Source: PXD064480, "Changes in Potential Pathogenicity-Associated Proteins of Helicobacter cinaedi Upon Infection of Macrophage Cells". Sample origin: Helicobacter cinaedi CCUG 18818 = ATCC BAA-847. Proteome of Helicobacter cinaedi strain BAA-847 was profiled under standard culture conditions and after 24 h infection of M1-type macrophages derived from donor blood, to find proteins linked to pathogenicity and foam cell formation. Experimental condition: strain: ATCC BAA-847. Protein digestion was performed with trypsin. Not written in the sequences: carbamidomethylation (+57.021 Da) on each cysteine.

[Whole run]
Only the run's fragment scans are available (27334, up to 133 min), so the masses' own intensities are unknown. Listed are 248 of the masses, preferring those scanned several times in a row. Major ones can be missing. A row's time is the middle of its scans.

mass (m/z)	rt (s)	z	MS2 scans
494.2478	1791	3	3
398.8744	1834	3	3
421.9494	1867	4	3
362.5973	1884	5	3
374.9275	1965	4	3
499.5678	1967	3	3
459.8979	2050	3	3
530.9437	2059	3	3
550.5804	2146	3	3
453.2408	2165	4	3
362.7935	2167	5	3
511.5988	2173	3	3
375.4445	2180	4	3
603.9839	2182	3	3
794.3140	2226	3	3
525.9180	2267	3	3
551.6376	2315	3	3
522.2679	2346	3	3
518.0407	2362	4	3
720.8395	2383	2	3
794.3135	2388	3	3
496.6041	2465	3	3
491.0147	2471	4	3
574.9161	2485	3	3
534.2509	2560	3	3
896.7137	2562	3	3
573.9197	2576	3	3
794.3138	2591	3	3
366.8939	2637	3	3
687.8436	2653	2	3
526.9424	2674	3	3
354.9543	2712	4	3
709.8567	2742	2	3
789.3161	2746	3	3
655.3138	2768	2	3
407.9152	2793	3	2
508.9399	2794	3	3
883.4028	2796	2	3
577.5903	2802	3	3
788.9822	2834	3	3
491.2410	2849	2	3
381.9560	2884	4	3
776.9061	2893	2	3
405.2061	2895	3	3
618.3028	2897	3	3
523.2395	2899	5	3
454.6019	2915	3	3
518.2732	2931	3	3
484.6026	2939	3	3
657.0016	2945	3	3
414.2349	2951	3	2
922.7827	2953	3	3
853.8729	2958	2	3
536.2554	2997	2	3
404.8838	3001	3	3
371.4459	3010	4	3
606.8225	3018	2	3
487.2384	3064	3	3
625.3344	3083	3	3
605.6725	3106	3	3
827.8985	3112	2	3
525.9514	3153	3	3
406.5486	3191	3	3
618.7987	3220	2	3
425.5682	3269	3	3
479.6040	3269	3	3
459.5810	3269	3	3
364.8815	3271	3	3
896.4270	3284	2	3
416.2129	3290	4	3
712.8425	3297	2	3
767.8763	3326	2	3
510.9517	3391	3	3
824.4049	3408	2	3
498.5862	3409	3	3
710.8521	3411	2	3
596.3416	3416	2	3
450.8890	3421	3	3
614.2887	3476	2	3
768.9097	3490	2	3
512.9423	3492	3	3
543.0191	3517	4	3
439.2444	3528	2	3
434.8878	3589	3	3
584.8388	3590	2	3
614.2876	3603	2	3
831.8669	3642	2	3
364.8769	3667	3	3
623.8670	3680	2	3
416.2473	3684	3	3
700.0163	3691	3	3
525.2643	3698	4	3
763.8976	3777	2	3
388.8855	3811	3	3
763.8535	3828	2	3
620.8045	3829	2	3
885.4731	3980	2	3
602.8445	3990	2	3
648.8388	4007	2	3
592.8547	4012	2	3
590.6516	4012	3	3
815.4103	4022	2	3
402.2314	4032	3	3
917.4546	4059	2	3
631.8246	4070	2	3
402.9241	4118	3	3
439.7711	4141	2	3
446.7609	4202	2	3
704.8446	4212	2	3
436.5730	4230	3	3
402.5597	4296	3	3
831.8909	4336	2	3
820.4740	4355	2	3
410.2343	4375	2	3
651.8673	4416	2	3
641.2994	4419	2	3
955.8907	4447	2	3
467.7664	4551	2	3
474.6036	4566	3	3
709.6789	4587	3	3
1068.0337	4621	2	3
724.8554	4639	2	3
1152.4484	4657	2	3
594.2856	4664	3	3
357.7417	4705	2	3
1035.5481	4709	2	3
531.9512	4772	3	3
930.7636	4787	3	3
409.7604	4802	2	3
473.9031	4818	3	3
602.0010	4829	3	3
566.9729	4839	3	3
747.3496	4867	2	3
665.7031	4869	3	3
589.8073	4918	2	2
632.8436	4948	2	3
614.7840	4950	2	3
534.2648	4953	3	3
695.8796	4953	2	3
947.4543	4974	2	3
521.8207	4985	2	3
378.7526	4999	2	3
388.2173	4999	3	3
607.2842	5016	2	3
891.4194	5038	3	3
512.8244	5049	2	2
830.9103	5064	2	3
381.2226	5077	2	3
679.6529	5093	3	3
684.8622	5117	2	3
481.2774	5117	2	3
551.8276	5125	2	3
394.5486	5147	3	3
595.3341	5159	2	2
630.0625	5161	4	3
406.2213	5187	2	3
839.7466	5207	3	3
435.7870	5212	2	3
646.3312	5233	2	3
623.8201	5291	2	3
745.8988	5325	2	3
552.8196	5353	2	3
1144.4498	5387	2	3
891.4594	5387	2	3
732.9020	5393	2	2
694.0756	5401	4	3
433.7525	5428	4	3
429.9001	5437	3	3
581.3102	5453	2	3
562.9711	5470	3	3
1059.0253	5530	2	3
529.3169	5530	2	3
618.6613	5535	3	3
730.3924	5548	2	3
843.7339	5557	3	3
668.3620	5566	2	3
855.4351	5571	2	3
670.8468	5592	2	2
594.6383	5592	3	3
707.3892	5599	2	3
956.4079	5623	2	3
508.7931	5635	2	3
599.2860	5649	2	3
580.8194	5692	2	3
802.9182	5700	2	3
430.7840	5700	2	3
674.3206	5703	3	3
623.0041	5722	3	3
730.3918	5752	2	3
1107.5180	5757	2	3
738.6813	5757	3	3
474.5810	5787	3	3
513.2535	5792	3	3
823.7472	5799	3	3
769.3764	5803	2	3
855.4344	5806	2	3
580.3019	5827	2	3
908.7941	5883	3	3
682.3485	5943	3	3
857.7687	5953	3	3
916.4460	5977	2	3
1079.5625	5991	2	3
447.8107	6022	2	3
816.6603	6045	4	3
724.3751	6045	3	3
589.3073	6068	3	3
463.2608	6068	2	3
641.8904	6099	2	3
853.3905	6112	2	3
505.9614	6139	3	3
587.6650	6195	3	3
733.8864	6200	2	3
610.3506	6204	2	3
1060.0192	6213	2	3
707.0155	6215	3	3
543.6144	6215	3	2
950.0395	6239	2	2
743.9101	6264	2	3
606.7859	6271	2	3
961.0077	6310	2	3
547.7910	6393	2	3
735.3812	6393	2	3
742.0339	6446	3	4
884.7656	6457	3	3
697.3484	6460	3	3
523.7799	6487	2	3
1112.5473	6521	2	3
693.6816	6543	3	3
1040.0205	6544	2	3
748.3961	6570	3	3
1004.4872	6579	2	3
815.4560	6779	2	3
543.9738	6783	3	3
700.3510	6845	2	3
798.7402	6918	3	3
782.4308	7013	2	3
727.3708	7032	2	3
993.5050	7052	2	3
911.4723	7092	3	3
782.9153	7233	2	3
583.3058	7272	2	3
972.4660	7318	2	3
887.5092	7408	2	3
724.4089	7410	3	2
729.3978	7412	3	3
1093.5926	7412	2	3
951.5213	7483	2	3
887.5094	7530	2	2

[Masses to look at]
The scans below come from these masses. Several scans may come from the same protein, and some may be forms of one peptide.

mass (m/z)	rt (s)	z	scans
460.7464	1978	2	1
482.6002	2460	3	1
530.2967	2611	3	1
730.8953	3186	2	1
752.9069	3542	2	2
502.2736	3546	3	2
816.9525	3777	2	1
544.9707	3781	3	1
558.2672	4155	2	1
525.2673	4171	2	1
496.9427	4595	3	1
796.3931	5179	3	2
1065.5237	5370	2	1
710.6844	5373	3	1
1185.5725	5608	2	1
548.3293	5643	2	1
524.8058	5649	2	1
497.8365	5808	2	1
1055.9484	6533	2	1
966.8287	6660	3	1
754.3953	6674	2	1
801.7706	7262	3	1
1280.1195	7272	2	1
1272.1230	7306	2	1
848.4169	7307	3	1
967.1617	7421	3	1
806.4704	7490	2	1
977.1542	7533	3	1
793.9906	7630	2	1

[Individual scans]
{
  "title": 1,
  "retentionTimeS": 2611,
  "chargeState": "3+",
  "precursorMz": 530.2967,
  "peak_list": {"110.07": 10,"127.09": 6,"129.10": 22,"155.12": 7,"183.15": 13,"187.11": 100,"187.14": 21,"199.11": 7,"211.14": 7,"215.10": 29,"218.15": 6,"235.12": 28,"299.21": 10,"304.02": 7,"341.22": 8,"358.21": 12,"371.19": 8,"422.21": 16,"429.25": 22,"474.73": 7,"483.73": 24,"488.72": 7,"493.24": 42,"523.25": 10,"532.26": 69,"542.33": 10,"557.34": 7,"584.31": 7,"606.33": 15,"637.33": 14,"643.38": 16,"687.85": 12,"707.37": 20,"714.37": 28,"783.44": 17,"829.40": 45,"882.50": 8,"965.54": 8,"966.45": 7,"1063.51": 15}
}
Top hit: KVAPGSKGGVTIAGM[Oxidation]AK with an M+1 precursor, probable
Protein: Cytochrome C (HCBAA847_0510, A0AAI8MHU7)
Marked peaks:
- 129.10: y1-H2O+
- 211.14: b2-NH3+
- 218.15: y2+
- 299.21: b3+
- 358.21: y4-CH4SO+
- 422.21: y4+
- 429.25: y5-CH4SO+
- 493.24: y5+
- 542.33: y6-CH4SO+
- 606.33: y6+
- 643.38: y7-CH4SO+
- 707.37: y7+
- 965.54: b11-NH3+

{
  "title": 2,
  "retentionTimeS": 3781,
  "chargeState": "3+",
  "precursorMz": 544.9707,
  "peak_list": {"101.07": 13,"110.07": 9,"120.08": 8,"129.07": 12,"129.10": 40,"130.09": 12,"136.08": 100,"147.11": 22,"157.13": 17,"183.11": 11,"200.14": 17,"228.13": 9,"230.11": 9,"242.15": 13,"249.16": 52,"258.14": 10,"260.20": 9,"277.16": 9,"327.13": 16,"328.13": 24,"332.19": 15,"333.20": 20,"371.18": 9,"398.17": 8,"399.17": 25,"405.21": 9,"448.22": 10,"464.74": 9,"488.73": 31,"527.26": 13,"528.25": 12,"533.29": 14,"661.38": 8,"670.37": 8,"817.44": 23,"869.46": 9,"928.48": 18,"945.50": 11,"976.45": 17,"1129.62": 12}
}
Top hit: YLQVAIQGNIKEEK, secure
Protein: FHA domain-containing protein (HCBAA847_1433, A0AAI8MN42)
Marked peaks:
- 101.07: Imm-Q
- 129.10: y1-H2O+
- 130.09: y1-NH3+
- 136.08: Imm-Y
- 147.11: y1+
- 200.14: internal QV-CO
- 228.13: internal QV
- 242.15: internal LQ
- 249.16: a2+
- 258.14: y2-H2O+
- 277.16: b2+
- 464.74: y8-NH3++
- 533.29: y4+
- 670.37: b12-H2O++
- 817.44: y7+
- 928.48: y8-NH3+
- 945.50: y8+
- 1129.62: y10+

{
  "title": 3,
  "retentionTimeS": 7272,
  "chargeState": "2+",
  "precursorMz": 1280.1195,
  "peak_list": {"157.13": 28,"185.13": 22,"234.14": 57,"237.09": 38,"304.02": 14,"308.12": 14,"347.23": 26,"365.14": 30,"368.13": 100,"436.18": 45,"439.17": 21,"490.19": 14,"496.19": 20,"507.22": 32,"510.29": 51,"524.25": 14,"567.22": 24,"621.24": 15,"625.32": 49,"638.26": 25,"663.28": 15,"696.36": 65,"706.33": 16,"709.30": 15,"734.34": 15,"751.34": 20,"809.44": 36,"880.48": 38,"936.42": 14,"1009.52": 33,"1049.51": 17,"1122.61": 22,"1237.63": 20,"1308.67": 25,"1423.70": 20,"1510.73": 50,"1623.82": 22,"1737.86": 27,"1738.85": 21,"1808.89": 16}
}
Top hit: AIM[Oxidation]YGQAANLSDADIEALADYISK, secure
Protein: Cytochrome C (HCBAA847_0510, A0AAI8MHU7)
Marked peaks:
- 157.13: a2+
- 185.13: b2+
- 234.14: y2+
- 347.23: y3+
- 368.13: internal M[Oxidation]YG
- 496.19: internal M[Oxidation]YGQ
- 510.29: y4+
- 625.32: y5+
- 663.28: b6-NH3+
- 696.36: y6+
- 751.34: b7+
- 809.44: y7+
- 880.48: y8+
- 936.42: b9+
- 1009.52: y9+
- 1049.51: b10+
- 1122.61: y10+
- 1237.63: y11+
- 1308.67: y12+
- 1423.70: y13+
- 1510.73: y14+
- 1623.82: y15+
- 1737.86: y16+
- 1808.89: y17+

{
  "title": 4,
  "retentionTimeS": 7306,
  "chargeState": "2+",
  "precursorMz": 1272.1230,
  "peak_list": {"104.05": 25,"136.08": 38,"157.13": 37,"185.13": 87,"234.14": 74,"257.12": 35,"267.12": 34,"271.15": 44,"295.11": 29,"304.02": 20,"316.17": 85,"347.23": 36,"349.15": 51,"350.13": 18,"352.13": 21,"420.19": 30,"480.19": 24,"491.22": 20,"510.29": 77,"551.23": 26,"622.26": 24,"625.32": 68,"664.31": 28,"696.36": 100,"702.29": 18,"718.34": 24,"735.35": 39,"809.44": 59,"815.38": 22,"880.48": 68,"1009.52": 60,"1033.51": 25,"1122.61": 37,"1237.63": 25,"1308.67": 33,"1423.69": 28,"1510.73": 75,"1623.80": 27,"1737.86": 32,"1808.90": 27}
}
Against scan 3, this peptide measures about 15.99 Da lighter. Shared peaks include that scan's y10+, y11+, y12+, y13+, y14+, y15+, y16+ and y17+. Shifted by that mass: that scan's b7+ to 735.35, b10+ to 1033.51.
Top hit: AIMYGQAANLSDADIEALADYISK, secure
Protein: Cytochrome C (HCBAA847_0510, A0AAI8MHU7)
Marked peaks:
- 104.05: Imm-M
- 136.08: Imm-Y
- 157.13: a2+
- 185.13: b2+
- 234.14: y2+
- 257.12: internal GQA
- 267.12: internal MY-CO
- 295.11: internal MY
- 316.17: b3+
- 347.23: y3+
- 349.15: internal YGQ
- 350.13: internal ADY
- 352.13: internal MYG
- 420.19: internal YGQA
- 510.29: y4+
- 625.32: y5+
- 664.31: b6+
- 696.36: y6+
- 735.35: b7+
- 809.44: y7+
- 880.48: y8+
- 1009.52: y9+
- 1033.51: b10+
- 1122.61: y10+
- 1237.63: y11+
- 1308.67: y12+
- 1423.69: y13+
- 1510.73: y14+
- 1623.80: y15+
- 1737.86: y16+
- 1808.90: y17+

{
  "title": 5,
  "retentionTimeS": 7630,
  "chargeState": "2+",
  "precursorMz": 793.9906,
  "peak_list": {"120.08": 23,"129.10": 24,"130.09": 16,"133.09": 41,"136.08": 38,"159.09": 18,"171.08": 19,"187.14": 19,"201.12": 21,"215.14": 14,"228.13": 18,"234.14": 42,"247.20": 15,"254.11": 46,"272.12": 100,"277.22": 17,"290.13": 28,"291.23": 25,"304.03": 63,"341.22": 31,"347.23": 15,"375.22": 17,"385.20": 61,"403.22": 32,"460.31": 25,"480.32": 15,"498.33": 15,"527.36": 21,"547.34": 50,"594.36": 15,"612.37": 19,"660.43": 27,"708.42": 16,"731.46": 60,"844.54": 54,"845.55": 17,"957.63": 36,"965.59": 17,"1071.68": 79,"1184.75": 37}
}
Top hit: STTLINLLALSLISK, secure
Protein: FHA domain-containing protein (HCBAA847_1433, A0AAI8MN42)
Marked peaks:
- 129.10: y1-H2O+
- 130.09: y1-NH3+
- 171.08: b2-H2O+
- 187.14: internal TL-CO
- 201.12: internal LS
- 215.14: internal TL
- 228.13: internal IN
- 234.14: y2+
- 272.12: b3-H2O+
- 290.13: b3+
- 341.22: internal LIN
- 347.23: y3+
- 375.22: a4+
- 385.20: b4-H2O+
- 403.22: b4+
- 460.31: y4+
- 547.34: y5+
- 660.43: y6+
- 731.46: y7+
- 844.54: y8+
- 957.63: y9+
- 1071.68: y10+
- 1184.75: y11+

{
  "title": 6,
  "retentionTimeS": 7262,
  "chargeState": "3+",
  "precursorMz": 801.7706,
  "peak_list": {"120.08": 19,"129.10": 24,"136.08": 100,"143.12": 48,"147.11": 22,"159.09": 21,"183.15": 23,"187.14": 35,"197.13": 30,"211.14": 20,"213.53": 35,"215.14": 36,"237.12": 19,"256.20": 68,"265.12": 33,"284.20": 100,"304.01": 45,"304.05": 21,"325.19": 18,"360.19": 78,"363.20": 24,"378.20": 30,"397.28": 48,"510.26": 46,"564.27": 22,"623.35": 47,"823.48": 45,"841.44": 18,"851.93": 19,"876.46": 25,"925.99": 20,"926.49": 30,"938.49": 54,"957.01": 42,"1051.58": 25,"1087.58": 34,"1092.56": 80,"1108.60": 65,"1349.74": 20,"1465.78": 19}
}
Top hit: ITYLPITHDLQGIDSLIFTSR, secure
Protein: Uroporphyrinogen-III synthase (HCBAA847_0738, A0AAI8QFU7)
Marked peaks:
- 120.08: Imm-F
- 136.08: Imm-Y
- 183.15: internal LP-CO
- 187.14: a2+
- 197.13: b2-H2O+
- 211.14: internal LP
- 215.14: b2+
- 237.12: internal TY-CO
- 265.12: internal TY
- 360.19: b3-H2O+
- 363.20: y3+
- 378.20: b3+
- 510.26: y4+
- 564.27: internal PITHD
- 623.35: y5+
- 823.48: y7+
- 851.93: y15++
- 938.49: y8+
- 957.01: y17++
- 1051.58: y9+
- 1108.60: y10+
- 1349.74: y12+
- 1465.78: b13+

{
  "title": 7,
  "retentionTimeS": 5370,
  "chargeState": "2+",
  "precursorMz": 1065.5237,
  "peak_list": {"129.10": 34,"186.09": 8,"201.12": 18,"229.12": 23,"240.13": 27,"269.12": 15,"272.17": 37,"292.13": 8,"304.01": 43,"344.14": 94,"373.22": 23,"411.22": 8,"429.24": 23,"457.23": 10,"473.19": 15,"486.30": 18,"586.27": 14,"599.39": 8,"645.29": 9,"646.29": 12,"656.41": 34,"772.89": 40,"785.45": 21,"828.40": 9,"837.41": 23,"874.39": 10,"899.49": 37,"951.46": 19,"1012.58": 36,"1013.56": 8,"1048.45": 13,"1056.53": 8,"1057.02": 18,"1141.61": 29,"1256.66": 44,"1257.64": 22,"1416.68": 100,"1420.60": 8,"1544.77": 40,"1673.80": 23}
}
Top hit: LDDIEKCDEINEGLLTPR, secure
Protein: FHA domain-containing protein (HCBAA847_1433, A0AAI8MN42)
Marked peaks:
- 201.12: a2+
- 229.12: b2+
- 272.17: y2+
- 344.14: b3+
- 373.22: y3+
- 429.24: a4+
- 457.23: b4+
- 473.19: internal DDIE
- 486.30: y4+
- 586.27: b5+
- 599.39: y5+
- 656.41: y6+
- 772.89: y13++
- 785.45: y7+
- 828.40: y14-H2O++
- 837.41: y14++
- 874.39: b7+
- 899.49: y8+
- 951.46: y16++
- 1012.58: y9+
- 1056.53: p-H2O++
- 1057.02: p-NH3++
- 1141.61: y10+
- 1256.66: y11+
- 1416.68: y12+
- 1544.77: y13+
- 1673.80: y14+

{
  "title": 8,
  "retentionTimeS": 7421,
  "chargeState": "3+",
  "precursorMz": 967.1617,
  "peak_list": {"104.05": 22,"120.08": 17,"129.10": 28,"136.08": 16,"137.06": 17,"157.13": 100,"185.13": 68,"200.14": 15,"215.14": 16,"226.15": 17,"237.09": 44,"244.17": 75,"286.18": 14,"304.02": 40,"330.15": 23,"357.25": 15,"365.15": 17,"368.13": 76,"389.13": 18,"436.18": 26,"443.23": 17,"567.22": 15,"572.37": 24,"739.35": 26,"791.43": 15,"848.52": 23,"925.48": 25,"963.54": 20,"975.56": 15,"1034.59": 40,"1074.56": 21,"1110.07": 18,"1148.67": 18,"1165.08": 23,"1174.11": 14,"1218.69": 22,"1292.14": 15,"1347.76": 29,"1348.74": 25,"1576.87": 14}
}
Top hit: AIM[Oxidation]YGQAAN[Deamidated]LSDADIEALADYISKLPK with an M+1 precursor, uncertain or AIM[Oxidation]YGQAANLSDADIEALADYISKLPK with an M+2 precursor, outside chance
Either deamidation, or the instrument picked a heavier isotope.
Protein: Cytochrome C (HCBAA847_0510, A0AAI8MHU7)
Marked peaks under the best match:
- 104.05: Imm-M
- 129.10: y1-H2O+
- 136.08: Imm-Y
- 157.13: a2+
- 185.13: b2+
- 226.15: y2-H2O+
- 244.17: y2+
- 357.25: y3+
- 368.13: internal M[Oxidation]YG
- 389.13: internal SDAD
- 572.37: y5+
- 848.52: y7+
- 963.54: y8+
- 1034.59: y9+
- 1074.56: y20++
- 1110.07: y21++
- 1165.08: y22-H2O++
- 1174.11: y22++
- 1218.69: y11+
- 1347.76: y12+

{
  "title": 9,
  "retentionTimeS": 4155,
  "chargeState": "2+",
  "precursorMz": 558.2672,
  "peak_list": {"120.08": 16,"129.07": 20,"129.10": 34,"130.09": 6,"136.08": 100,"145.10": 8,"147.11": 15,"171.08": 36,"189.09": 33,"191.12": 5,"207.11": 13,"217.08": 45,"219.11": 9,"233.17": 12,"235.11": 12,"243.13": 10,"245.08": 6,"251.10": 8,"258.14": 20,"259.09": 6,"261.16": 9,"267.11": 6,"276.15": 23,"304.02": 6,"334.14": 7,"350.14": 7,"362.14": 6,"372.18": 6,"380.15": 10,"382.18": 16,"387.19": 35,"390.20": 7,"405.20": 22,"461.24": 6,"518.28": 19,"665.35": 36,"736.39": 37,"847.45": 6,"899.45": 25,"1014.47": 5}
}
Top hit: TDYAFIEEK, secure
Protein: FHA domain-containing protein (HCBAA847_1433, A0AAI8MN42)
Marked peaks:
- 120.08: Imm-F
- 129.10: y1-H2O+
- 130.09: y1-NH3+
- 136.08: Imm-Y
- 147.11: y1+
- 189.09: a2+
- 191.12: internal AF-CO
- 207.11: internal YA-CO
- 217.08: b2+
- 219.11: internal AF
- 233.17: internal FI-CO
- 235.11: internal YA
- 243.13: internal IE
- 258.14: y2-H2O+
- 259.09: internal EE
- 261.16: internal FI
- 276.15: y2+
- 350.14: internal DYA
- 362.14: b3-H2O+
- 372.18: internal IEE
- 380.15: b3+
- 382.18: internal YAF
- 387.19: y3-H2O+
- 390.20: internal FIE
- 405.20: y3+
- 461.24: internal AFIE
- 518.28: y4+
- 665.35: y5+
- 736.39: y6+
- 899.45: y7+
- 1014.47: y8+

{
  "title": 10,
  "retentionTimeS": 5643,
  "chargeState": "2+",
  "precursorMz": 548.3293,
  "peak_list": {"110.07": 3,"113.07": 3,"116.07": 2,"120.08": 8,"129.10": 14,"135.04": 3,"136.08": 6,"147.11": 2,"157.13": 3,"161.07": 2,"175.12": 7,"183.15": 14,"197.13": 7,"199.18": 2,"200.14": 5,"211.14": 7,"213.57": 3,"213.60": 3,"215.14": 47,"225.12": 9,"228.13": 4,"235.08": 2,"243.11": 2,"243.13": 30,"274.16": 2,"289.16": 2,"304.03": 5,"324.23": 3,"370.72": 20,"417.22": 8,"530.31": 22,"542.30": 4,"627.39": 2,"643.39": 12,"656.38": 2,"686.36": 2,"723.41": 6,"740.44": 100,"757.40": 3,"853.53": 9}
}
Top hit: EIIPLLQNR, secure
Protein: Uroporphyrinogen-III synthase (HCBAA847_0738, A0AAI8QFU7)
Marked peaks:
- 175.12: y1+
- 183.15: internal IP-CO
- 211.14: internal IP
- 215.14: a2+
- 225.12: b2-H2O+
- 243.11: internal QN
- 243.13: b2+
- 289.16: y2+
- 324.23: internal IIP
- 370.72: y6++
- 417.22: y3+
- 530.31: y4+
- 643.39: y5+
- 723.41: y6-NH3+
- 740.44: y6+
- 853.53: y7+

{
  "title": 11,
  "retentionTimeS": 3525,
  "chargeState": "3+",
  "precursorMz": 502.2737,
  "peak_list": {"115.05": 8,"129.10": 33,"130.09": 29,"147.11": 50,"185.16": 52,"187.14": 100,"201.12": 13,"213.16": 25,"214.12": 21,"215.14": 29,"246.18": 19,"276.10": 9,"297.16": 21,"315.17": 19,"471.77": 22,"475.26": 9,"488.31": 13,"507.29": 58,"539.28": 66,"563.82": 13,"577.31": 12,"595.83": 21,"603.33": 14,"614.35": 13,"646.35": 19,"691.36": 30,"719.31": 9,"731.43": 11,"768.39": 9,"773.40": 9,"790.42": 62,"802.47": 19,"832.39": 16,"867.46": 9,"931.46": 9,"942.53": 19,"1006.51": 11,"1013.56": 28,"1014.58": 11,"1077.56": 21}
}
Top hit: GGVTIAGM[Oxidation]AKDELVK, secure
Protein: Cytochrome C (HCBAA847_0510, A0AAI8MHU7)
Marked peaks:
- 115.05: b2+
- 129.10: y1-H2O+
- 130.09: y1-NH3+
- 147.11: y1+
- 214.12: b3+
- 246.18: y2+
- 276.10: internal AGM[Oxidation]
- 297.16: b4-H2O+
- 315.17: b4+
- 475.26: y8++
- 488.31: y4+
- 507.29: y10-CH4SO++
- 539.28: y10++
- 563.82: y11-CH4SO++
- 595.83: y11++
- 603.33: y5+
- 614.35: y12-CH4SO++
- 646.35: y12++
- 731.43: y6+
- 802.47: y7+
- 942.53: y9-CH4SO+
- 1013.56: y10-CH4SO+
- 1077.56: y10+

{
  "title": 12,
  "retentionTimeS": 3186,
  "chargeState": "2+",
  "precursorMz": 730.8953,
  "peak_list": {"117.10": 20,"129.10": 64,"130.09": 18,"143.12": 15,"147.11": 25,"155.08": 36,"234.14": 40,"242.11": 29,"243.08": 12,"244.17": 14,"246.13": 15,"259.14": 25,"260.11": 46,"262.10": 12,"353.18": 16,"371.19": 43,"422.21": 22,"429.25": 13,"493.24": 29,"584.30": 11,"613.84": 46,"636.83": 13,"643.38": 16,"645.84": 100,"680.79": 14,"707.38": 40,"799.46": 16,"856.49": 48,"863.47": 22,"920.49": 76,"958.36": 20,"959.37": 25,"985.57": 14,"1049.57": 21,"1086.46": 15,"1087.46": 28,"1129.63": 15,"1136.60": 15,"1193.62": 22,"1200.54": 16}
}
Top hit: VAPGSKGGVTIAGM[Oxidation]AK with an M+1 precursor, favoured
Protein: Cytochrome C (HCBAA847_0510, A0AAI8MHU7), if the peptide is right
Marked peaks:
- 129.10: y1-H2O+
- 130.09: y1-NH3+
- 143.12: a2+
- 147.11: y1+
- 242.11: internal PGS
- 422.21: y4+
- 429.25: y5-CH4SO+
- 493.24: y5+
- 636.83: y14-NH3++
- 643.38: y7-CH4SO+
- 707.38: y7+
- 799.46: y9-CH4SO+
- 856.49: y10-CH4SO+
- 863.47: y9+
- 920.49: y10+

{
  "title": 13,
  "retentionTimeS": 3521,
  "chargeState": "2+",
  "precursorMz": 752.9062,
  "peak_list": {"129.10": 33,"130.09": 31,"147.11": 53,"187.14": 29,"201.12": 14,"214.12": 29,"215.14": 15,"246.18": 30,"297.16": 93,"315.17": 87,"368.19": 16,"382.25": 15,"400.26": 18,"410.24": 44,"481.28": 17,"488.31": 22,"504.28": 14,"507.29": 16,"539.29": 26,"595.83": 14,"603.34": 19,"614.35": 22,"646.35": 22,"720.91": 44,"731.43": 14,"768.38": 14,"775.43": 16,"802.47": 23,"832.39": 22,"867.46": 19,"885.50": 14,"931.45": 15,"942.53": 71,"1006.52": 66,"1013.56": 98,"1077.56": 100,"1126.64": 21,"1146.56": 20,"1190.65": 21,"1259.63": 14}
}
The same neutral mass as scan 11, in a different charge state and at about the same time. Shared peaks include that scan's y4+, y5+, y6+, y7+, y10+, y10++, y11++ and y12++.
Top hit: GGVTIAGM[Oxidation]AKDELVK, secure
Protein: Cytochrome C (HCBAA847_0510, A0AAI8MHU7)
Marked peaks:
- 129.10: y1-H2O+
- 130.09: y1-NH3+
- 147.11: y1+
- 187.14: internal TI-CO
- 201.12: internal VT
- 214.12: b3+
- 215.14: internal TI
- 246.18: y2+
- 297.16: b4-H2O+
- 315.17: b4+
- 410.24: b5-H2O+
- 481.28: b6-H2O+
- 488.31: y4+
- 507.29: y10-CH4SO++
- 539.29: y10++
- 595.83: y11++
- 603.34: y5+
- 614.35: y12-CH4SO++
- 646.35: y12++
- 720.91: p-CH4SO++
- 731.43: y6+
- 802.47: y7+
- 885.50: y8-CH4SO+
- 942.53: y9-CH4SO+
- 1006.52: y9+
- 1013.56: y10-CH4SO+
- 1077.56: y10+
- 1126.64: y11-CH4SO+
- 1146.56: b12+
- 1190.65: y11+
- 1259.63: b13+

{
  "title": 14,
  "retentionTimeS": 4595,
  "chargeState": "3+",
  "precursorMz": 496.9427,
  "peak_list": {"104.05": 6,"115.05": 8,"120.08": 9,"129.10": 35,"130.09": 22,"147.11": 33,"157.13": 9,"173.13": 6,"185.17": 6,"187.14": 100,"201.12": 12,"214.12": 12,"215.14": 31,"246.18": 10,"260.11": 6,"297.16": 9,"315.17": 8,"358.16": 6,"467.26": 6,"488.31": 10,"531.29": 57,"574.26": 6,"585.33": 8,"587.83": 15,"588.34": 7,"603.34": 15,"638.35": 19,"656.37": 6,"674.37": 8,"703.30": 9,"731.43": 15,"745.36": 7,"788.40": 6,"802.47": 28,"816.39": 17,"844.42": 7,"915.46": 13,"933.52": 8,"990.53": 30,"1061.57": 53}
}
Compared with scan 13, the neutral mass is about 15.99 Da lighter. The peaks in common include scan 13's b3+, b4+, y1+, y2+, y4+, y5+, y6+ and y7+. Shifted by that mass, divided by the ion's charge: that scan's y9+ to 990.53, y10+ to 1061.57, y10++ to 531.29, y11++ to 587.83, y12++ to 638.35.
Top hit: GGVTIAGMAKDELVK, secure
Protein: Cytochrome C (HCBAA847_0510, A0AAI8MHU7)
Marked peaks:
- 104.05: Imm-M
- 115.05: b2+
- 129.10: y1-H2O+
- 130.09: y1-NH3+
- 147.11: y1+
- 173.13: internal VT-CO
- 187.14: internal TI-CO
- 201.12: internal VT
- 214.12: b3+
- 215.14: internal TI
- 246.18: y2+
- 260.11: internal AGM
- 297.16: b4-H2O+
- 315.17: b4+
- 358.16: internal DEL
- 467.26: y8++
- 488.31: y4+
- 531.29: y10++
- 585.33: y5-H2O+
- 587.83: y11++
- 603.34: y5+
- 638.35: y12++
- 731.43: y6+
- 802.47: y7+
- 933.52: y8+
- 990.53: y9+
- 1061.57: y10+

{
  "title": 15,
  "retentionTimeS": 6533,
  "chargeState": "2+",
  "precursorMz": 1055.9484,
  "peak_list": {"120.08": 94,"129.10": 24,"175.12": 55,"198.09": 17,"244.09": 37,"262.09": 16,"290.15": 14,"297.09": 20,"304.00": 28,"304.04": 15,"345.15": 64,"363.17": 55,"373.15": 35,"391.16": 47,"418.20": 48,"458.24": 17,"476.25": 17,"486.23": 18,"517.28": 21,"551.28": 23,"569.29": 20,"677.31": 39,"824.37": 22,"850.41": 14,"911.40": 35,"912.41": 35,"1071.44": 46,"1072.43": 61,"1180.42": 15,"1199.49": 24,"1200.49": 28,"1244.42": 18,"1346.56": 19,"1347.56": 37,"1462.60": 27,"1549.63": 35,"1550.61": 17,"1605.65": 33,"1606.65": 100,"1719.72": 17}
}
Top hit: EGGFIGSDFQCSFCVQDR with an M+2 precursor, probable or EGGFIGSDFQ[Deamidated]CSFCVQDR with an M+1 precursor, outside chance
Either deamidation, or the instrument picked a heavier isotope.
Protein: FHA domain-containing protein (HCBAA847_1433, A0AAI8MN42)
Marked peaks under the best match:
- 120.08: Imm-F
- 175.12: y1+
- 244.09: b3+
- 290.15: y2+
- 363.17: a4+
- 373.15: b4-H2O+
- 391.16: b4+
- 418.20: y3+
- 486.23: b5-H2O+
- 517.28: y4+
- 677.31: y5+
- 824.37: y6+
- 911.40: y7+
- 912.41: y7+ 13C
- 1071.44: y8+
- 1199.49: y9+
- 1200.49: y9+ 13C
- 1346.56: y10+
- 1347.56: y10+ 13C
- 1605.65: y13+
- 1606.65: y13+ 13C

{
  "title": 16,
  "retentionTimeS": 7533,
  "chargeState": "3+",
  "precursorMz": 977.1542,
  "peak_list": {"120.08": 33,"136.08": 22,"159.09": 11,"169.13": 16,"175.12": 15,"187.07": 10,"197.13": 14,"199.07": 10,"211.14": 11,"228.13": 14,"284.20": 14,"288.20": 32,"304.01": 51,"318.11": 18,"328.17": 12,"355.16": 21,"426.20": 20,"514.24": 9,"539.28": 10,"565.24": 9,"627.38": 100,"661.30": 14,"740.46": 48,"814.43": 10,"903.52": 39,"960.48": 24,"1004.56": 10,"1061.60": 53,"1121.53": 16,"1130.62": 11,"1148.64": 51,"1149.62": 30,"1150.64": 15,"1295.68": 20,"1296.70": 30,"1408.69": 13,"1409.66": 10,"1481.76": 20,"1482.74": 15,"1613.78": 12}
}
Top hit: ESVGAIGYVNMPVMGEFSGTYLPLELR, probable
Protein: Uncharacterized protein (HCBAA847_0862, A0AAI8QGU0)
Marked peaks:
- 120.08: Imm-F
- 136.08: Imm-Y
- 169.13: internal PV-CO
- 175.12: y1+
- 187.07: internal GE
- 197.13: internal PV
- 199.07: b2-H2O+
- 211.14: internal LP
- 228.13: internal VGA
- 288.20: y2+
- 318.11: internal MGE
- 328.17: internal MPV
- 355.16: b4-H2O+
- 426.20: b5-H2O+
- 539.28: b6-H2O+
- 627.38: y5+
- 661.30: internal PVMGEF
- 740.46: y6+
- 903.52: y7+
- 1004.56: y8+
- 1061.60: y9+
- 1121.53: b11+
- 1130.62: y10-H2O+
- 1148.64: y10+
- 1295.68: y11+
- 1481.76: y13+

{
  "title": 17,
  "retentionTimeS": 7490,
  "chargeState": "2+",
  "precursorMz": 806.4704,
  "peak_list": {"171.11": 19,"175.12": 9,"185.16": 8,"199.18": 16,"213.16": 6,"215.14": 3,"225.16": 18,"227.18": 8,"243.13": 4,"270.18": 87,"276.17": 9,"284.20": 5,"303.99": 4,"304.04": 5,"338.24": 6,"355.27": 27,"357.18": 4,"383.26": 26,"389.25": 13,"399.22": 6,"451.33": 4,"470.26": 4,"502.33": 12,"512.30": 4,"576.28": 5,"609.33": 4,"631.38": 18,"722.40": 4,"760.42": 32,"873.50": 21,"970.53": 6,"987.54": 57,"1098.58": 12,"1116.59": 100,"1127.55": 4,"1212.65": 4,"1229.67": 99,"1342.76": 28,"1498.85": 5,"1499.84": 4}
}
Top hit: IGVIIENLEEILTR, secure
Protein: FHA domain-containing protein (HCBAA847_1433, A0AAI8MN42)
Marked peaks:
- 171.11: b2+
- 175.12: y1+
- 185.16: internal VI-CO
- 199.18: internal II-CO
- 213.16: internal VI
- 215.14: internal LT
- 227.18: internal II
- 243.13: internal IE
- 270.18: b3+
- 276.17: y2+
- 355.27: a4+
- 357.18: internal IEN
- 383.26: b4+
- 389.25: y3+
- 470.26: internal IIEN
- 502.33: y4+
- 631.38: y5+
- 722.40: b7-NH3+
- 760.42: y6+
- 873.50: y7+
- 970.53: y8-NH3+
- 987.54: y8+
- 1098.58: y9-H2O+
- 1116.59: y9+
- 1212.65: y10-NH3+
- 1229.67: y10+
- 1342.76: y11+
- 1498.85: y13+

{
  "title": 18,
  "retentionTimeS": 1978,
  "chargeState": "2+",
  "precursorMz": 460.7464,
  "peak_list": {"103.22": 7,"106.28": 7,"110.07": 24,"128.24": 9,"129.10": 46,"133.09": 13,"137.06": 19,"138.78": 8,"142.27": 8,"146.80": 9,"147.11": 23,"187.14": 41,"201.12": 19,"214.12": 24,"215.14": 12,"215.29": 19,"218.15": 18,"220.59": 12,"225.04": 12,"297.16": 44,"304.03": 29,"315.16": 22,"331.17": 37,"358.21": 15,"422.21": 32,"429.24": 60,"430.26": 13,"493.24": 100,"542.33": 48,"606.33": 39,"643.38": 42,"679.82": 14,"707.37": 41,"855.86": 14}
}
Compared with scan 13, the neutral mass is about 584.32 Da lighter. Recurring here: scan 13's b3+, b4+ and y1+. Shifted by that mass: that scan's y7+ to 218.15 (y2+ here), y9+ to 422.21 (y4+ here), y10+ to 493.24 (y5+ here), y11+ to 606.33 (y6+ here).
Top hit: GGVTIAGM[Oxidation]AK, secure
Protein: Cytochrome C (HCBAA847_0510, A0AAI8MHU7)
Marked peaks:
- 129.10: y1-H2O+
- 147.11: y1+
- 187.14: internal TI-CO
- 201.12: y2-NH3+
- 214.12: b3+
- 215.14: internal TI
- 218.15: y2+
- 297.16: b4-H2O+
- 315.16: b4+
- 358.21: y4-CH4SO+
- 422.21: y4+
- 429.24: y5-CH4SO+
- 493.24: y5+
- 542.33: y6-CH4SO+
- 606.33: y6+
- 643.38: y7-CH4SO+
- 707.37: y7+

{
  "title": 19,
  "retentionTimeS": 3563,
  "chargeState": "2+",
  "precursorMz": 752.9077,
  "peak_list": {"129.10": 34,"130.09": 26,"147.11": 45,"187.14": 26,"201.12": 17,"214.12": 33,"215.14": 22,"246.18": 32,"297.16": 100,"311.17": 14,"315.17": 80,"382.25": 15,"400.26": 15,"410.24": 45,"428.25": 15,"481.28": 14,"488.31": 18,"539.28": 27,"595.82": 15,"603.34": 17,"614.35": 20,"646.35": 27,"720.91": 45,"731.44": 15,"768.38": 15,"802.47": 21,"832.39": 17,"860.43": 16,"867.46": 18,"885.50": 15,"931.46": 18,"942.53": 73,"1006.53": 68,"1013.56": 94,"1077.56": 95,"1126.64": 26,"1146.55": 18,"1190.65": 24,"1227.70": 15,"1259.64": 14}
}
The same neutral mass as scan 11, in a different charge state. Shared peaks include that scan's y2+, y4+, y5+, y7+, y10+, y10++, y11++ and y12++.
Top hit: GGVTIAGM[Oxidation]AKDELVK, secure
Protein: Cytochrome C (HCBAA847_0510, A0AAI8MHU7)
Marked peaks:
- 129.10: y1-H2O+
- 130.09: y1-NH3+
- 147.11: y1+
- 187.14: internal TI-CO
- 201.12: internal VT
- 214.12: b3+
- 215.14: internal TI
- 246.18: y2+
- 297.16: b4-H2O+
- 315.17: b4+
- 400.26: a5+
- 410.24: b5-H2O+
- 428.25: b5+
- 481.28: b6-H2O+
- 488.31: y4+
- 539.28: y10++
- 595.82: y11++
- 603.34: y5+
- 614.35: y12-CH4SO++
- 646.35: y12++
- 720.91: p-CH4SO++
- 802.47: y7+
- 942.53: y9-CH4SO+
- 1006.53: y9+
- 1013.56: y10-CH4SO+
- 1077.56: y10+
- 1126.64: y11-CH4SO+
- 1146.55: b12+
- 1190.65: y11+
- 1227.70: y12-CH4SO+
- 1259.64: b13+

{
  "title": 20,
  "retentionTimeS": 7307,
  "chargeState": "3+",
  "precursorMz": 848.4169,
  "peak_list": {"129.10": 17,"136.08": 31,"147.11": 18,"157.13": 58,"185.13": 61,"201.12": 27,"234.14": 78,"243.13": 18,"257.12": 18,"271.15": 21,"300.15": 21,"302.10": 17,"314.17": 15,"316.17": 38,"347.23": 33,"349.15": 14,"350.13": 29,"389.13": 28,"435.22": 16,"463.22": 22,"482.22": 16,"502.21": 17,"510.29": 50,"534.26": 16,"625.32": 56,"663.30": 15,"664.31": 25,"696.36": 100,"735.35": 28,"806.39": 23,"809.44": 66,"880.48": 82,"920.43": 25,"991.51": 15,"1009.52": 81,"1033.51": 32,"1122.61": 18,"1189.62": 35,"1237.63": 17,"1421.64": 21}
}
Same neutral mass as scan 4, at another charge and at about the same time. Shared peaks include that scan's y4+, y5+, y6+, y7+, y8+, y9+, y10+ and y11+.
Top hit: AIMYGQAANLSDADIEALADYISK, secure
Protein: Cytochrome C (HCBAA847_0510, A0AAI8MHU7)
Marked peaks:
- 129.10: y1-H2O+
- 136.08: Imm-Y
- 147.11: y1+
- 157.13: a2+
- 185.13: b2+
- 201.12: internal LS
- 234.14: y2+
- 243.13: internal IE
- 257.12: internal GQA
- 300.15: internal ADI
- 302.10: internal DAD
- 314.17: internal IEA
- 316.17: b3+
- 347.23: y3+
- 349.15: internal YGQ
- 350.13: internal ADY
- 389.13: internal SDAD
- 463.22: internal LADY
- 510.29: y4+
- 625.32: y5+
- 664.31: b6+
- 696.36: y6+
- 735.35: b7+
- 806.39: b8+
- 809.44: y7+
- 880.48: y8+
- 920.43: b9+
- 991.51: y9-H2O+
- 1009.52: y9+
- 1033.51: b10+
- 1122.61: y10+
- 1237.63: y11+
- 1421.64: b14+

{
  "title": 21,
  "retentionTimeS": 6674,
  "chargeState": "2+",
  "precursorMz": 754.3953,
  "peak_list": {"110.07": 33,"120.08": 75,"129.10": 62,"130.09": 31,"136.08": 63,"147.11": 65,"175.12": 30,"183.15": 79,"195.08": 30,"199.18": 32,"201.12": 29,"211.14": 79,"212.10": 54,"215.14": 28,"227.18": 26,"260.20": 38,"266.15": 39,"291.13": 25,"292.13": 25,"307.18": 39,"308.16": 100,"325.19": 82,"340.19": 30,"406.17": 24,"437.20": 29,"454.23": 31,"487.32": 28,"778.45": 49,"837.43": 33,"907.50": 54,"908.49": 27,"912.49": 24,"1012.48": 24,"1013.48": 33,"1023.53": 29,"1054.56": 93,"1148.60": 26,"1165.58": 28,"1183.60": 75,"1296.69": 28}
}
Top hit: NPLEFEYQNILK, secure
Protein: FHA domain-containing protein (HCBAA847_1433, A0AAI8MN42)
Marked peaks:
- 120.08: Imm-F
- 129.10: y1-H2O+
- 130.09: y1-NH3+
- 136.08: Imm-Y
- 147.11: y1+
- 183.15: internal PL-CO
- 195.08: b2-NH3+
- 199.18: internal IL-CO
- 211.14: internal PL
- 212.10: b2+
- 227.18: internal IL
- 260.20: y2+
- 292.13: internal YQ
- 307.18: b3-H2O+
- 308.16: b3-NH3+
- 325.19: b3+
- 340.19: internal PLE
- 437.20: b4-NH3+
- 454.23: b4+
- 487.32: y4+
- 778.45: y6+
- 907.50: y7+
- 1054.56: y8+
- 1165.58: y9-H2O+
- 1183.60: y9+
- 1296.69: y10+

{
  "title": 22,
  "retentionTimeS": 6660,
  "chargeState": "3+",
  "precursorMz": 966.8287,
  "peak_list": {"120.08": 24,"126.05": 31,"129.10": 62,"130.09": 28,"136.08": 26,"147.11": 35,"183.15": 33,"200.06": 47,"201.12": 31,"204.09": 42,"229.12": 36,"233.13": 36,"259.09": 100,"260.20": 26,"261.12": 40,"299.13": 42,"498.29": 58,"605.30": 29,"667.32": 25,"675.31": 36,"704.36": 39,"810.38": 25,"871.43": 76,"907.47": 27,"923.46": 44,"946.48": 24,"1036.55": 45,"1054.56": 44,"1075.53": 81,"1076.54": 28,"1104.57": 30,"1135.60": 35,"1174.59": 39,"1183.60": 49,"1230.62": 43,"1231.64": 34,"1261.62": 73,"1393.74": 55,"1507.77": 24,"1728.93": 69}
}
Top hit: IDNSFLNQSDKKNPLEFEYQNILK with an M+1 precursor, probable
Protein: FHA domain-containing protein (HCBAA847_1433, A0AAI8MN42)
Marked peaks:
- 120.08: Imm-F
- 129.10: y1-H2O+
- 130.09: y1-NH3+
- 136.08: Imm-Y
- 147.11: y1+
- 201.12: a2+
- 229.12: b2+
- 260.20: y2+
- 1036.55: y8-H2O+
- 1054.56: y8+
- 1104.57: y18++
- 1183.60: y9+
- 1393.74: y11+
- 1507.77: y12+

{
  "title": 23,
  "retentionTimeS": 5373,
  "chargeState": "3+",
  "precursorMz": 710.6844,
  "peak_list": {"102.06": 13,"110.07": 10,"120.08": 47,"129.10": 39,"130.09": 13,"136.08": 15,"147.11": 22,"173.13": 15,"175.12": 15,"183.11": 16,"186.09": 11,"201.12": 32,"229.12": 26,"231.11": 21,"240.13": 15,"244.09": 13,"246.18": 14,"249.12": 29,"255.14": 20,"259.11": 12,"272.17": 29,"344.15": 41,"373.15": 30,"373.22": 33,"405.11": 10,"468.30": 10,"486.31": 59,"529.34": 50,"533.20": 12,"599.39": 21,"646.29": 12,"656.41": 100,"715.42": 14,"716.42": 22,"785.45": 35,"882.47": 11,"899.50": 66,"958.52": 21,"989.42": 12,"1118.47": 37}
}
Same neutral mass as scan 7, at another charge and at about the same time. Recurring here: scan 7's b3+, y2+, y3+, y4+, y5+, y6+, y7+ and y8+.
Top hit: LDDIEKCDEINEGLLTPR, secure
Protein: FHA domain-containing protein (HCBAA847_1433, A0AAI8MN42)
Marked peaks:
- 102.06: Imm-E
- 175.12: y1+
- 201.12: a2+
- 229.12: b2+
- 244.09: internal NE
- 255.14: y2-NH3+
- 272.17: y2+
- 344.15: b3+
- 373.22: y3+
- 405.11: internal CDE
- 468.30: y4-H2O+
- 486.31: y4+
- 599.39: y5+
- 656.41: y6+
- 785.45: y7+
- 882.47: y8-NH3+
- 899.50: y8+
- 989.42: b8+
- 1118.47: b9+

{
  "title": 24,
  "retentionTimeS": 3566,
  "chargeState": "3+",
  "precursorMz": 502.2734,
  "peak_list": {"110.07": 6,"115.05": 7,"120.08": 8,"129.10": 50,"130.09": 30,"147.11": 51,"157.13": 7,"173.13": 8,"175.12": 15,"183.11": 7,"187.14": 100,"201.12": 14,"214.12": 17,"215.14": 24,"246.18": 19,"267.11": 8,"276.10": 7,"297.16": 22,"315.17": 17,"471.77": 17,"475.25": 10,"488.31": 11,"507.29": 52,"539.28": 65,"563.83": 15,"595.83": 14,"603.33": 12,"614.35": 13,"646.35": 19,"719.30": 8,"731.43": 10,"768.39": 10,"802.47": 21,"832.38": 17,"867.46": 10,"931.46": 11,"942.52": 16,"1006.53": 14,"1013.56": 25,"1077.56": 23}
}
Same neutral mass as scan 13, in a different charge state. Shared peaks include that scan's y5+, y6+, y7+, y9+, y10+, y10++, y11++ and y12++.
Top hit: GGVTIAGM[Oxidation]AKDELVK, secure
Protein: Cytochrome C (HCBAA847_0510, A0AAI8MHU7)
Marked peaks:
- 115.05: b2+
- 129.10: y1-H2O+
- 130.09: y1-NH3+
- 147.11: y1+
- 173.13: internal VT-CO
- 183.11: internal VT-H2O
- 187.14: internal TI-CO
- 201.12: internal VT
- 214.12: b3+
- 215.14: internal TI
- 246.18: y2+
- 276.10: internal AGM[Oxidation]
- 297.16: b4-H2O+
- 315.17: b4+
- 475.25: y8++
- 488.31: y4+
- 507.29: y10-CH4SO++
- 539.28: y10++
- 563.83: y11-CH4SO++
- 595.83: y11++
- 603.33: y5+
- 614.35: y12-CH4SO++
- 646.35: y12++
- 731.43: y6+
- 802.47: y7+
- 942.52: y9-CH4SO+
- 1006.53: y9+
- 1013.56: y10-CH4SO+
- 1077.56: y10+

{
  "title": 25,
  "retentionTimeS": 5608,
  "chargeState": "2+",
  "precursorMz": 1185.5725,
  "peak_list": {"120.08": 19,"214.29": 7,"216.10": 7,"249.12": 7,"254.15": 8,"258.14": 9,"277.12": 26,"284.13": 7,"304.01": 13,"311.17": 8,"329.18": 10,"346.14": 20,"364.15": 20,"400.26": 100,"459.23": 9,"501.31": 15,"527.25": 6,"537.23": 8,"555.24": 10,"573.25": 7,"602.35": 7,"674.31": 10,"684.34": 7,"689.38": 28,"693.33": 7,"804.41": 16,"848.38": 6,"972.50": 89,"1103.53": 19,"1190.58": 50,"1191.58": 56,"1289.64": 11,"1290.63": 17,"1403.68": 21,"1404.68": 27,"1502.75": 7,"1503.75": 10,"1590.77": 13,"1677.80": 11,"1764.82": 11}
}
Top hit: FESLGASSSVN[Deamidated]VSMPADSTTPGVK with an M+1 precursor, uncertain or FESLGASSSVNVSMPADSTTPGVK with an M+2 precursor, outside chance
Either deamidation, or the instrument picked a heavier isotope.
Protein: Uncharacterized protein (HCBAA847_0862, A0AAI8QGU0)
Marked peaks under the best match:
- 120.08: Imm-F
- 216.10: internal GAS
- 249.12: a2+
- 254.15: internal PGV
- 258.14: internal SLG
- 277.12: b2+
- 284.13: internal PAD
- 329.18: internal SLGA
- 346.14: b3-H2O+
- 364.15: b3+
- 400.26: y4+
- 459.23: b4-H2O+
- 501.31: y5+
- 573.25: internal PADSTT
- 602.35: y6+
- 674.31: b7-H2O+
- 689.38: y7+
- 804.41: y8+
- 848.38: b9-H2O+
- 972.50: y10+
- 1103.53: y11+
- 1190.58: y12+
- 1191.58: y12+ 13C
- 1289.64: y13+
- 1290.63: y13+ 13C
- 1404.68: y14+
- 1503.75: y15+
- 1590.77: y16+
- 1677.80: y17+
- 1764.82: y18+

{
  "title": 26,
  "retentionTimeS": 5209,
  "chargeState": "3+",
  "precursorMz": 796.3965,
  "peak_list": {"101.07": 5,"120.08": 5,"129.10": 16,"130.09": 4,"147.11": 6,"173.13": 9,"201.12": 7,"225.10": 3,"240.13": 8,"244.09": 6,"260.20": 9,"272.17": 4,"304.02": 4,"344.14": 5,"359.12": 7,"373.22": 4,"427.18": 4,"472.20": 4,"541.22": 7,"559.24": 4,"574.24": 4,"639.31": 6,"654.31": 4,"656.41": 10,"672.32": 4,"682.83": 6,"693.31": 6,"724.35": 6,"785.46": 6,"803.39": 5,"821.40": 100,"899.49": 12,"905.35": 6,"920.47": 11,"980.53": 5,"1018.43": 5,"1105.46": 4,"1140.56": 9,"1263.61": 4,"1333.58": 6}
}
Relative to scan 7, the neutral mass is about 257.13 Da heavier. The peaks in common include that scan's y2+, y3+, y6+, y7+ and y8+.
Top hit: EKLDDIEKCDEINEGLLTPR, probable
Protein: FHA domain-containing protein (HCBAA847_1433, A0AAI8MN42)
Marked peaks:
- 240.13: b2-H2O+
- 272.17: y2+
- 373.22: y3+
- 656.41: y6+
- 785.46: y7+
- 899.49: y8+

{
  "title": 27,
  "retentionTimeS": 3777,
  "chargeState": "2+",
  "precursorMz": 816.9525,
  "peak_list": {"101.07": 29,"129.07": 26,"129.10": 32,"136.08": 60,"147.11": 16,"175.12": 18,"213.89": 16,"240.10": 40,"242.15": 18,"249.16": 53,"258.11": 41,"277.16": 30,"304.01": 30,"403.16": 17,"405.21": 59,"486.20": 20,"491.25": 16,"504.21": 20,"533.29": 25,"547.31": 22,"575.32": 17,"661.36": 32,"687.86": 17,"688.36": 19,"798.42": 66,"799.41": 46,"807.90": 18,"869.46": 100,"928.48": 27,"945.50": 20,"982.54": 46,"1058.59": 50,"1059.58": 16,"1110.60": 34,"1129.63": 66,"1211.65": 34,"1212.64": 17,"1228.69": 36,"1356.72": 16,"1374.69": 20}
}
The same neutral mass as scan 2, at another charge and at about the same time. Recurring here: scan 2's b2+, y1+, y4+, y8+ and y10+.
Top hit: YLQVAIQGNIKEEK, secure
Protein: FHA domain-containing protein (HCBAA847_1433, A0AAI8MN42)
Marked peaks:
- 101.07: Imm-Q
- 129.10: y1-H2O+
- 136.08: Imm-Y
- 147.11: y1+
- 249.16: a2+
- 277.16: b2+
- 405.21: b3+
- 533.29: y4+
- 575.32: b5+
- 928.48: y8-NH3+
- 945.50: y8+
- 1058.59: y9+
- 1129.63: y10+
Probably co-isolated: EQYTQIAHNLASTR (2+, m/z 816.41): y1+ 175.12, b2+ 258.11, y6+ 661.36, y7+ 798.42, y8+ 869.46, y9+ 982.54, y10+ 1110.60, y11+ 1211.65

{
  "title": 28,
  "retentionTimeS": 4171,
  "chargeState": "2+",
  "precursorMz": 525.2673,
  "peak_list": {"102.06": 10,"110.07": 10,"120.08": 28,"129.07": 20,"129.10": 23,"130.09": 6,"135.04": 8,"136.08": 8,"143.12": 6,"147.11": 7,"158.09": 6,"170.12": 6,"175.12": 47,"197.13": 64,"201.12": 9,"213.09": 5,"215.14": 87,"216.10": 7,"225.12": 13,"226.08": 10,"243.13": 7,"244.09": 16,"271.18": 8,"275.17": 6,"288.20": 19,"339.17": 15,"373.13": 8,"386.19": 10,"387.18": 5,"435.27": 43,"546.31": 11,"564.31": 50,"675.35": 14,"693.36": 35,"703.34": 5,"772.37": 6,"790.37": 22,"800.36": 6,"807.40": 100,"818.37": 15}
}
Top hit: EINEEFLR, secure
Protein: FHA domain-containing protein (HCBAA847_1433, A0AAI8MN42)
Marked peaks:
- 102.06: a1+
- 120.08: Imm-F
- 158.09: y1-NH3+
- 175.12: y1+
- 215.14: a2+
- 216.10: internal NE-CO
- 225.12: b2-H2O+
- 226.08: internal NE-H2O
- 243.13: b2+
- 244.09: internal NE
- 271.18: y2-NH3+
- 288.20: y2+
- 339.17: b3-H2O+
- 373.13: internal NEE
- 435.27: y3+
- 546.31: y4-H2O+
- 564.31: y4+
- 675.35: y5-H2O+
- 693.36: y5+
- 790.37: y6-NH3+
- 807.40: y6+

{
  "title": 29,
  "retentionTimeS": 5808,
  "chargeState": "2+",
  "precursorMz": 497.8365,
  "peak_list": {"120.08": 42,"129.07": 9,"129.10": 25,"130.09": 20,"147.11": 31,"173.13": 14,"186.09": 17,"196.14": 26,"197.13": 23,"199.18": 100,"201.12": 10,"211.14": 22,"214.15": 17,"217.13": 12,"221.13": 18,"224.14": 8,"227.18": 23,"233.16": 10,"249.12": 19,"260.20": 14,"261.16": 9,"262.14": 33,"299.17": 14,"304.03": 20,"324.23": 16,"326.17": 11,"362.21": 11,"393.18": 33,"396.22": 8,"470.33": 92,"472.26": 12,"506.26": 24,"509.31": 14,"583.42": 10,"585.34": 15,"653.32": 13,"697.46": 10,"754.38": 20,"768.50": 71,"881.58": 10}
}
Top hit: IIANIPLIK, secure
Protein: FHA domain-containing protein (HCBAA847_1433, A0AAI8MN42)
Marked peaks:
- 129.10: y1-H2O+
- 130.09: y1-NH3+
- 147.11: y1+
- 186.09: internal AN
- 199.18: a2+
- 211.14: internal IP
- 227.18: b2+
- 260.20: y2+
- 299.17: internal IAN
- 324.23: internal IPL
- 396.22: internal ANIP
- 470.33: y4+
- 583.42: y5+
- 697.46: y6+
- 768.50: y7+
- 881.58: y8+

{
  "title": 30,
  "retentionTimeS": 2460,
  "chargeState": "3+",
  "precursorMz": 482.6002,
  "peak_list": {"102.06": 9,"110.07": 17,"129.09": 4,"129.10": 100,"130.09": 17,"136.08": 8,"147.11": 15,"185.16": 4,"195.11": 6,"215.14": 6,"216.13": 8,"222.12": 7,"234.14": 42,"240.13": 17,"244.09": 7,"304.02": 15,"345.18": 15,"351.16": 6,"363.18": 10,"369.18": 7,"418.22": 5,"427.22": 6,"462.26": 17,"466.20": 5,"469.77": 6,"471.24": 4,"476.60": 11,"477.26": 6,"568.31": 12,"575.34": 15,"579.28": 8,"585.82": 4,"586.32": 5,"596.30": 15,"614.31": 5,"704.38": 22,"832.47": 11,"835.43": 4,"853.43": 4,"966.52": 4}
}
Top hit: EKENIKEIVESK, secure
Protein: FHA domain-containing protein (HCBAA847_1433, A0AAI8MN42)
Marked peaks:
- 102.06: a1+
- 129.10: y1-H2O+
- 130.09: y1-NH3+
- 147.11: y1+
- 216.13: y2-H2O+
- 234.14: y2+
- 240.13: b2-H2O+
- 244.09: internal EN
- 345.18: y3-H2O+
- 363.18: y3+
- 369.18: b3-H2O+
- 427.22: b7-H2O++
- 462.26: y4+
- 471.24: internal EIVE
- 476.60: p-H2O+++
- 575.34: y5+
- 585.82: y10-H2O++
- 586.32: y10-NH3++
- 596.30: b5-H2O+
- 614.31: b5+
- 704.38: y6+
- 832.47: y7+
- 853.43: b7-H2O+
- 966.52: b8-H2O+

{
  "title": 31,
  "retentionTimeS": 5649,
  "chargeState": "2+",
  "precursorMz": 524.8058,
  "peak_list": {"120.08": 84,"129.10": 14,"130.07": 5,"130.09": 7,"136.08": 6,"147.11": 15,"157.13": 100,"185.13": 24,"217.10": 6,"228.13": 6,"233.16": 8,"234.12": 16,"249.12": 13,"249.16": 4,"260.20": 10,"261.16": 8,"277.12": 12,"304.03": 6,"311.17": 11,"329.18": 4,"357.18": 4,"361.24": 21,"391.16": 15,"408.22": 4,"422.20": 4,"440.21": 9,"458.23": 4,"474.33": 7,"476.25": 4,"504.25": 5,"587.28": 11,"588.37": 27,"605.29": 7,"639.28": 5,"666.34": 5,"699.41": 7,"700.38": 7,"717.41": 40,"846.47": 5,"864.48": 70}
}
Top hit: ALFENLTIK, secure
Protein: FHA domain-containing protein (HCBAA847_1433, A0AAI8MN42)
Marked peaks:
- 120.08: Imm-F
- 129.10: y1-H2O+
- 130.09: y1-NH3+
- 147.11: y1+
- 157.13: a2+
- 185.13: b2+
- 228.13: internal NL
- 249.12: internal FE-CO
- 260.20: y2+
- 277.12: internal FE
- 311.17: internal NLT-H2O
- 329.18: internal NLT
- 357.18: internal ENL
- 361.24: y3+
- 391.16: internal FEN
- 474.33: y4+
- 504.25: internal LFEN
- 588.37: y5+
- 699.41: y6-H2O+
- 717.41: y6+
- 846.47: y7-H2O+
- 864.48: y7+

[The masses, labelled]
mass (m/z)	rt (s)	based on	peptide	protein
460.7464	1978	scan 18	GGVTIAGM[Oxidation]AK	Cytochrome C (A0AAI8MHU7)
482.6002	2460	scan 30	EKENIKEIVESK	FHA domain-containing protein (A0AAI8MN42)
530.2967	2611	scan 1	KVAPGSKGGVTIAGM[Oxidation]AK with an M+1 precursor	Cytochrome C (A0AAI8MHU7)
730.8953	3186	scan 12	VAPGSKGGVTIAGM[Oxidation]AK with an M+1 precursor (uncertain)	Cytochrome C (A0AAI8MHU7), if the peptide is right
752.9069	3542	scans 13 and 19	GGVTIAGM[Oxidation]AKDELVK	Cytochrome C (A0AAI8MHU7)
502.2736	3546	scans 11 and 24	GGVTIAGM[Oxidation]AKDELVK	Cytochrome C (A0AAI8MHU7)
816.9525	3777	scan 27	YLQVAIQGNIKEEK	FHA domain-containing protein (A0AAI8MN42)
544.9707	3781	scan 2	YLQVAIQGNIKEEK	FHA domain-containing protein (A0AAI8MN42)
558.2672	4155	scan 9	TDYAFIEEK	FHA domain-containing protein (A0AAI8MN42)
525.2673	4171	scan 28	EINEEFLR	FHA domain-containing protein (A0AAI8MN42)
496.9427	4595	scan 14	GGVTIAGMAKDELVK	Cytochrome C (A0AAI8MHU7)
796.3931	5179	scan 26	EKLDDIEKCDEINEGLLTPR	FHA domain-containing protein (A0AAI8MN42)
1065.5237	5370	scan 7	LDDIEKCDEINEGLLTPR	FHA domain-containing protein (A0AAI8MN42)
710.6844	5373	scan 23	LDDIEKCDEINEGLLTPR	FHA domain-containing protein (A0AAI8MN42)
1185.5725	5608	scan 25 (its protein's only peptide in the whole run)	FESLGASSSVN[Deamidated]VSMPADSTTPGVK with an M+1 precursor (uncertain)	Uncharacterized protein (A0AAI8QGU0) (rests on one peptide)
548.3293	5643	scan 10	EIIPLLQNR	Uroporphyrinogen-III synthase (A0AAI8QFU7)
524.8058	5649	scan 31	ALFENLTIK	FHA domain-containing protein (A0AAI8MN42)
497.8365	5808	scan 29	IIANIPLIK	FHA domain-containing protein (A0AAI8MN42)
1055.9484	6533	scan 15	EGGFIGSDFQCSFCVQDR with an M+2 precursor	FHA domain-containing protein (A0AAI8MN42)
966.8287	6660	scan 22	IDNSFLNQSDKKNPLEFEYQNILK with an M+1 precursor	FHA domain-containing protein (A0AAI8MN42)
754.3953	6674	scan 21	NPLEFEYQNILK	FHA domain-containing protein (A0AAI8MN42)
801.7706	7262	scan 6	ITYLPITHDLQGIDSLIFTSR	Uroporphyrinogen-III synthase (A0AAI8QFU7)
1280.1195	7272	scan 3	AIM[Oxidation]YGQAANLSDADIEALADYISK	Cytochrome C (A0AAI8MHU7)
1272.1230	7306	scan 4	AIMYGQAANLSDADIEALADYISK	Cytochrome C (A0AAI8MHU7)
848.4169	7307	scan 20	AIMYGQAANLSDADIEALADYISK	Cytochrome C (A0AAI8MHU7)
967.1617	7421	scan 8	AIM[Oxidation]YGQAAN[Deamidated]LSDADIEALADYISKLPK with an M+1 precursor (uncertain)	Cytochrome C (A0AAI8MHU7)
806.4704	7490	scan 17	IGVIIENLEEILTR	FHA domain-containing protein (A0AAI8MN42)
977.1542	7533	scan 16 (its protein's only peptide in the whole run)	ESVGAIGYVNMPVMGEFSGTYLPLELR	Uncharacterized protein (A0AAI8QGU0) (rests on one peptide)
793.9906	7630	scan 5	STTLINLLALSLISK	FHA domain-containing protein (A0AAI8MN42)

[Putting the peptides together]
- Scans 1, 3, 4, 8, 11, 13, 14, 18, 19, 20 and 24: 5 peptides of Cytochrome C (HCBAA847_0510, A0AAI8MHU7). These scans cover residues 37-58 and 75-101 of its 101 residues. Scan 12 may belong here too.
- Scans 2, 5, 7, 9, 15, 17, 21, 22, 23, 26, 27, 28, 29, 30 and 31: 13 peptides of FHA domain-containing protein (HCBAA847_1433, A0AAI8MN42). These scans cover residues 8-21, 30-47, 112-119, 122-141, 150-194, 227-250 and 268-290 of its 300 residues.
- Scans 6 and 10: 2 peptides of Uroporphyrinogen-III synthase (HCBAA847_0738, A0AAI8QFU7). These scans cover residues 41-61 and 123-131 of its 250 residues.
- Scans 16 and 25: 2 peptides of Uncharacterized protein (HCBAA847_0862, A0AAI8QGU0). These scans cover residues 132-158 and 230-253 of its 278 residues.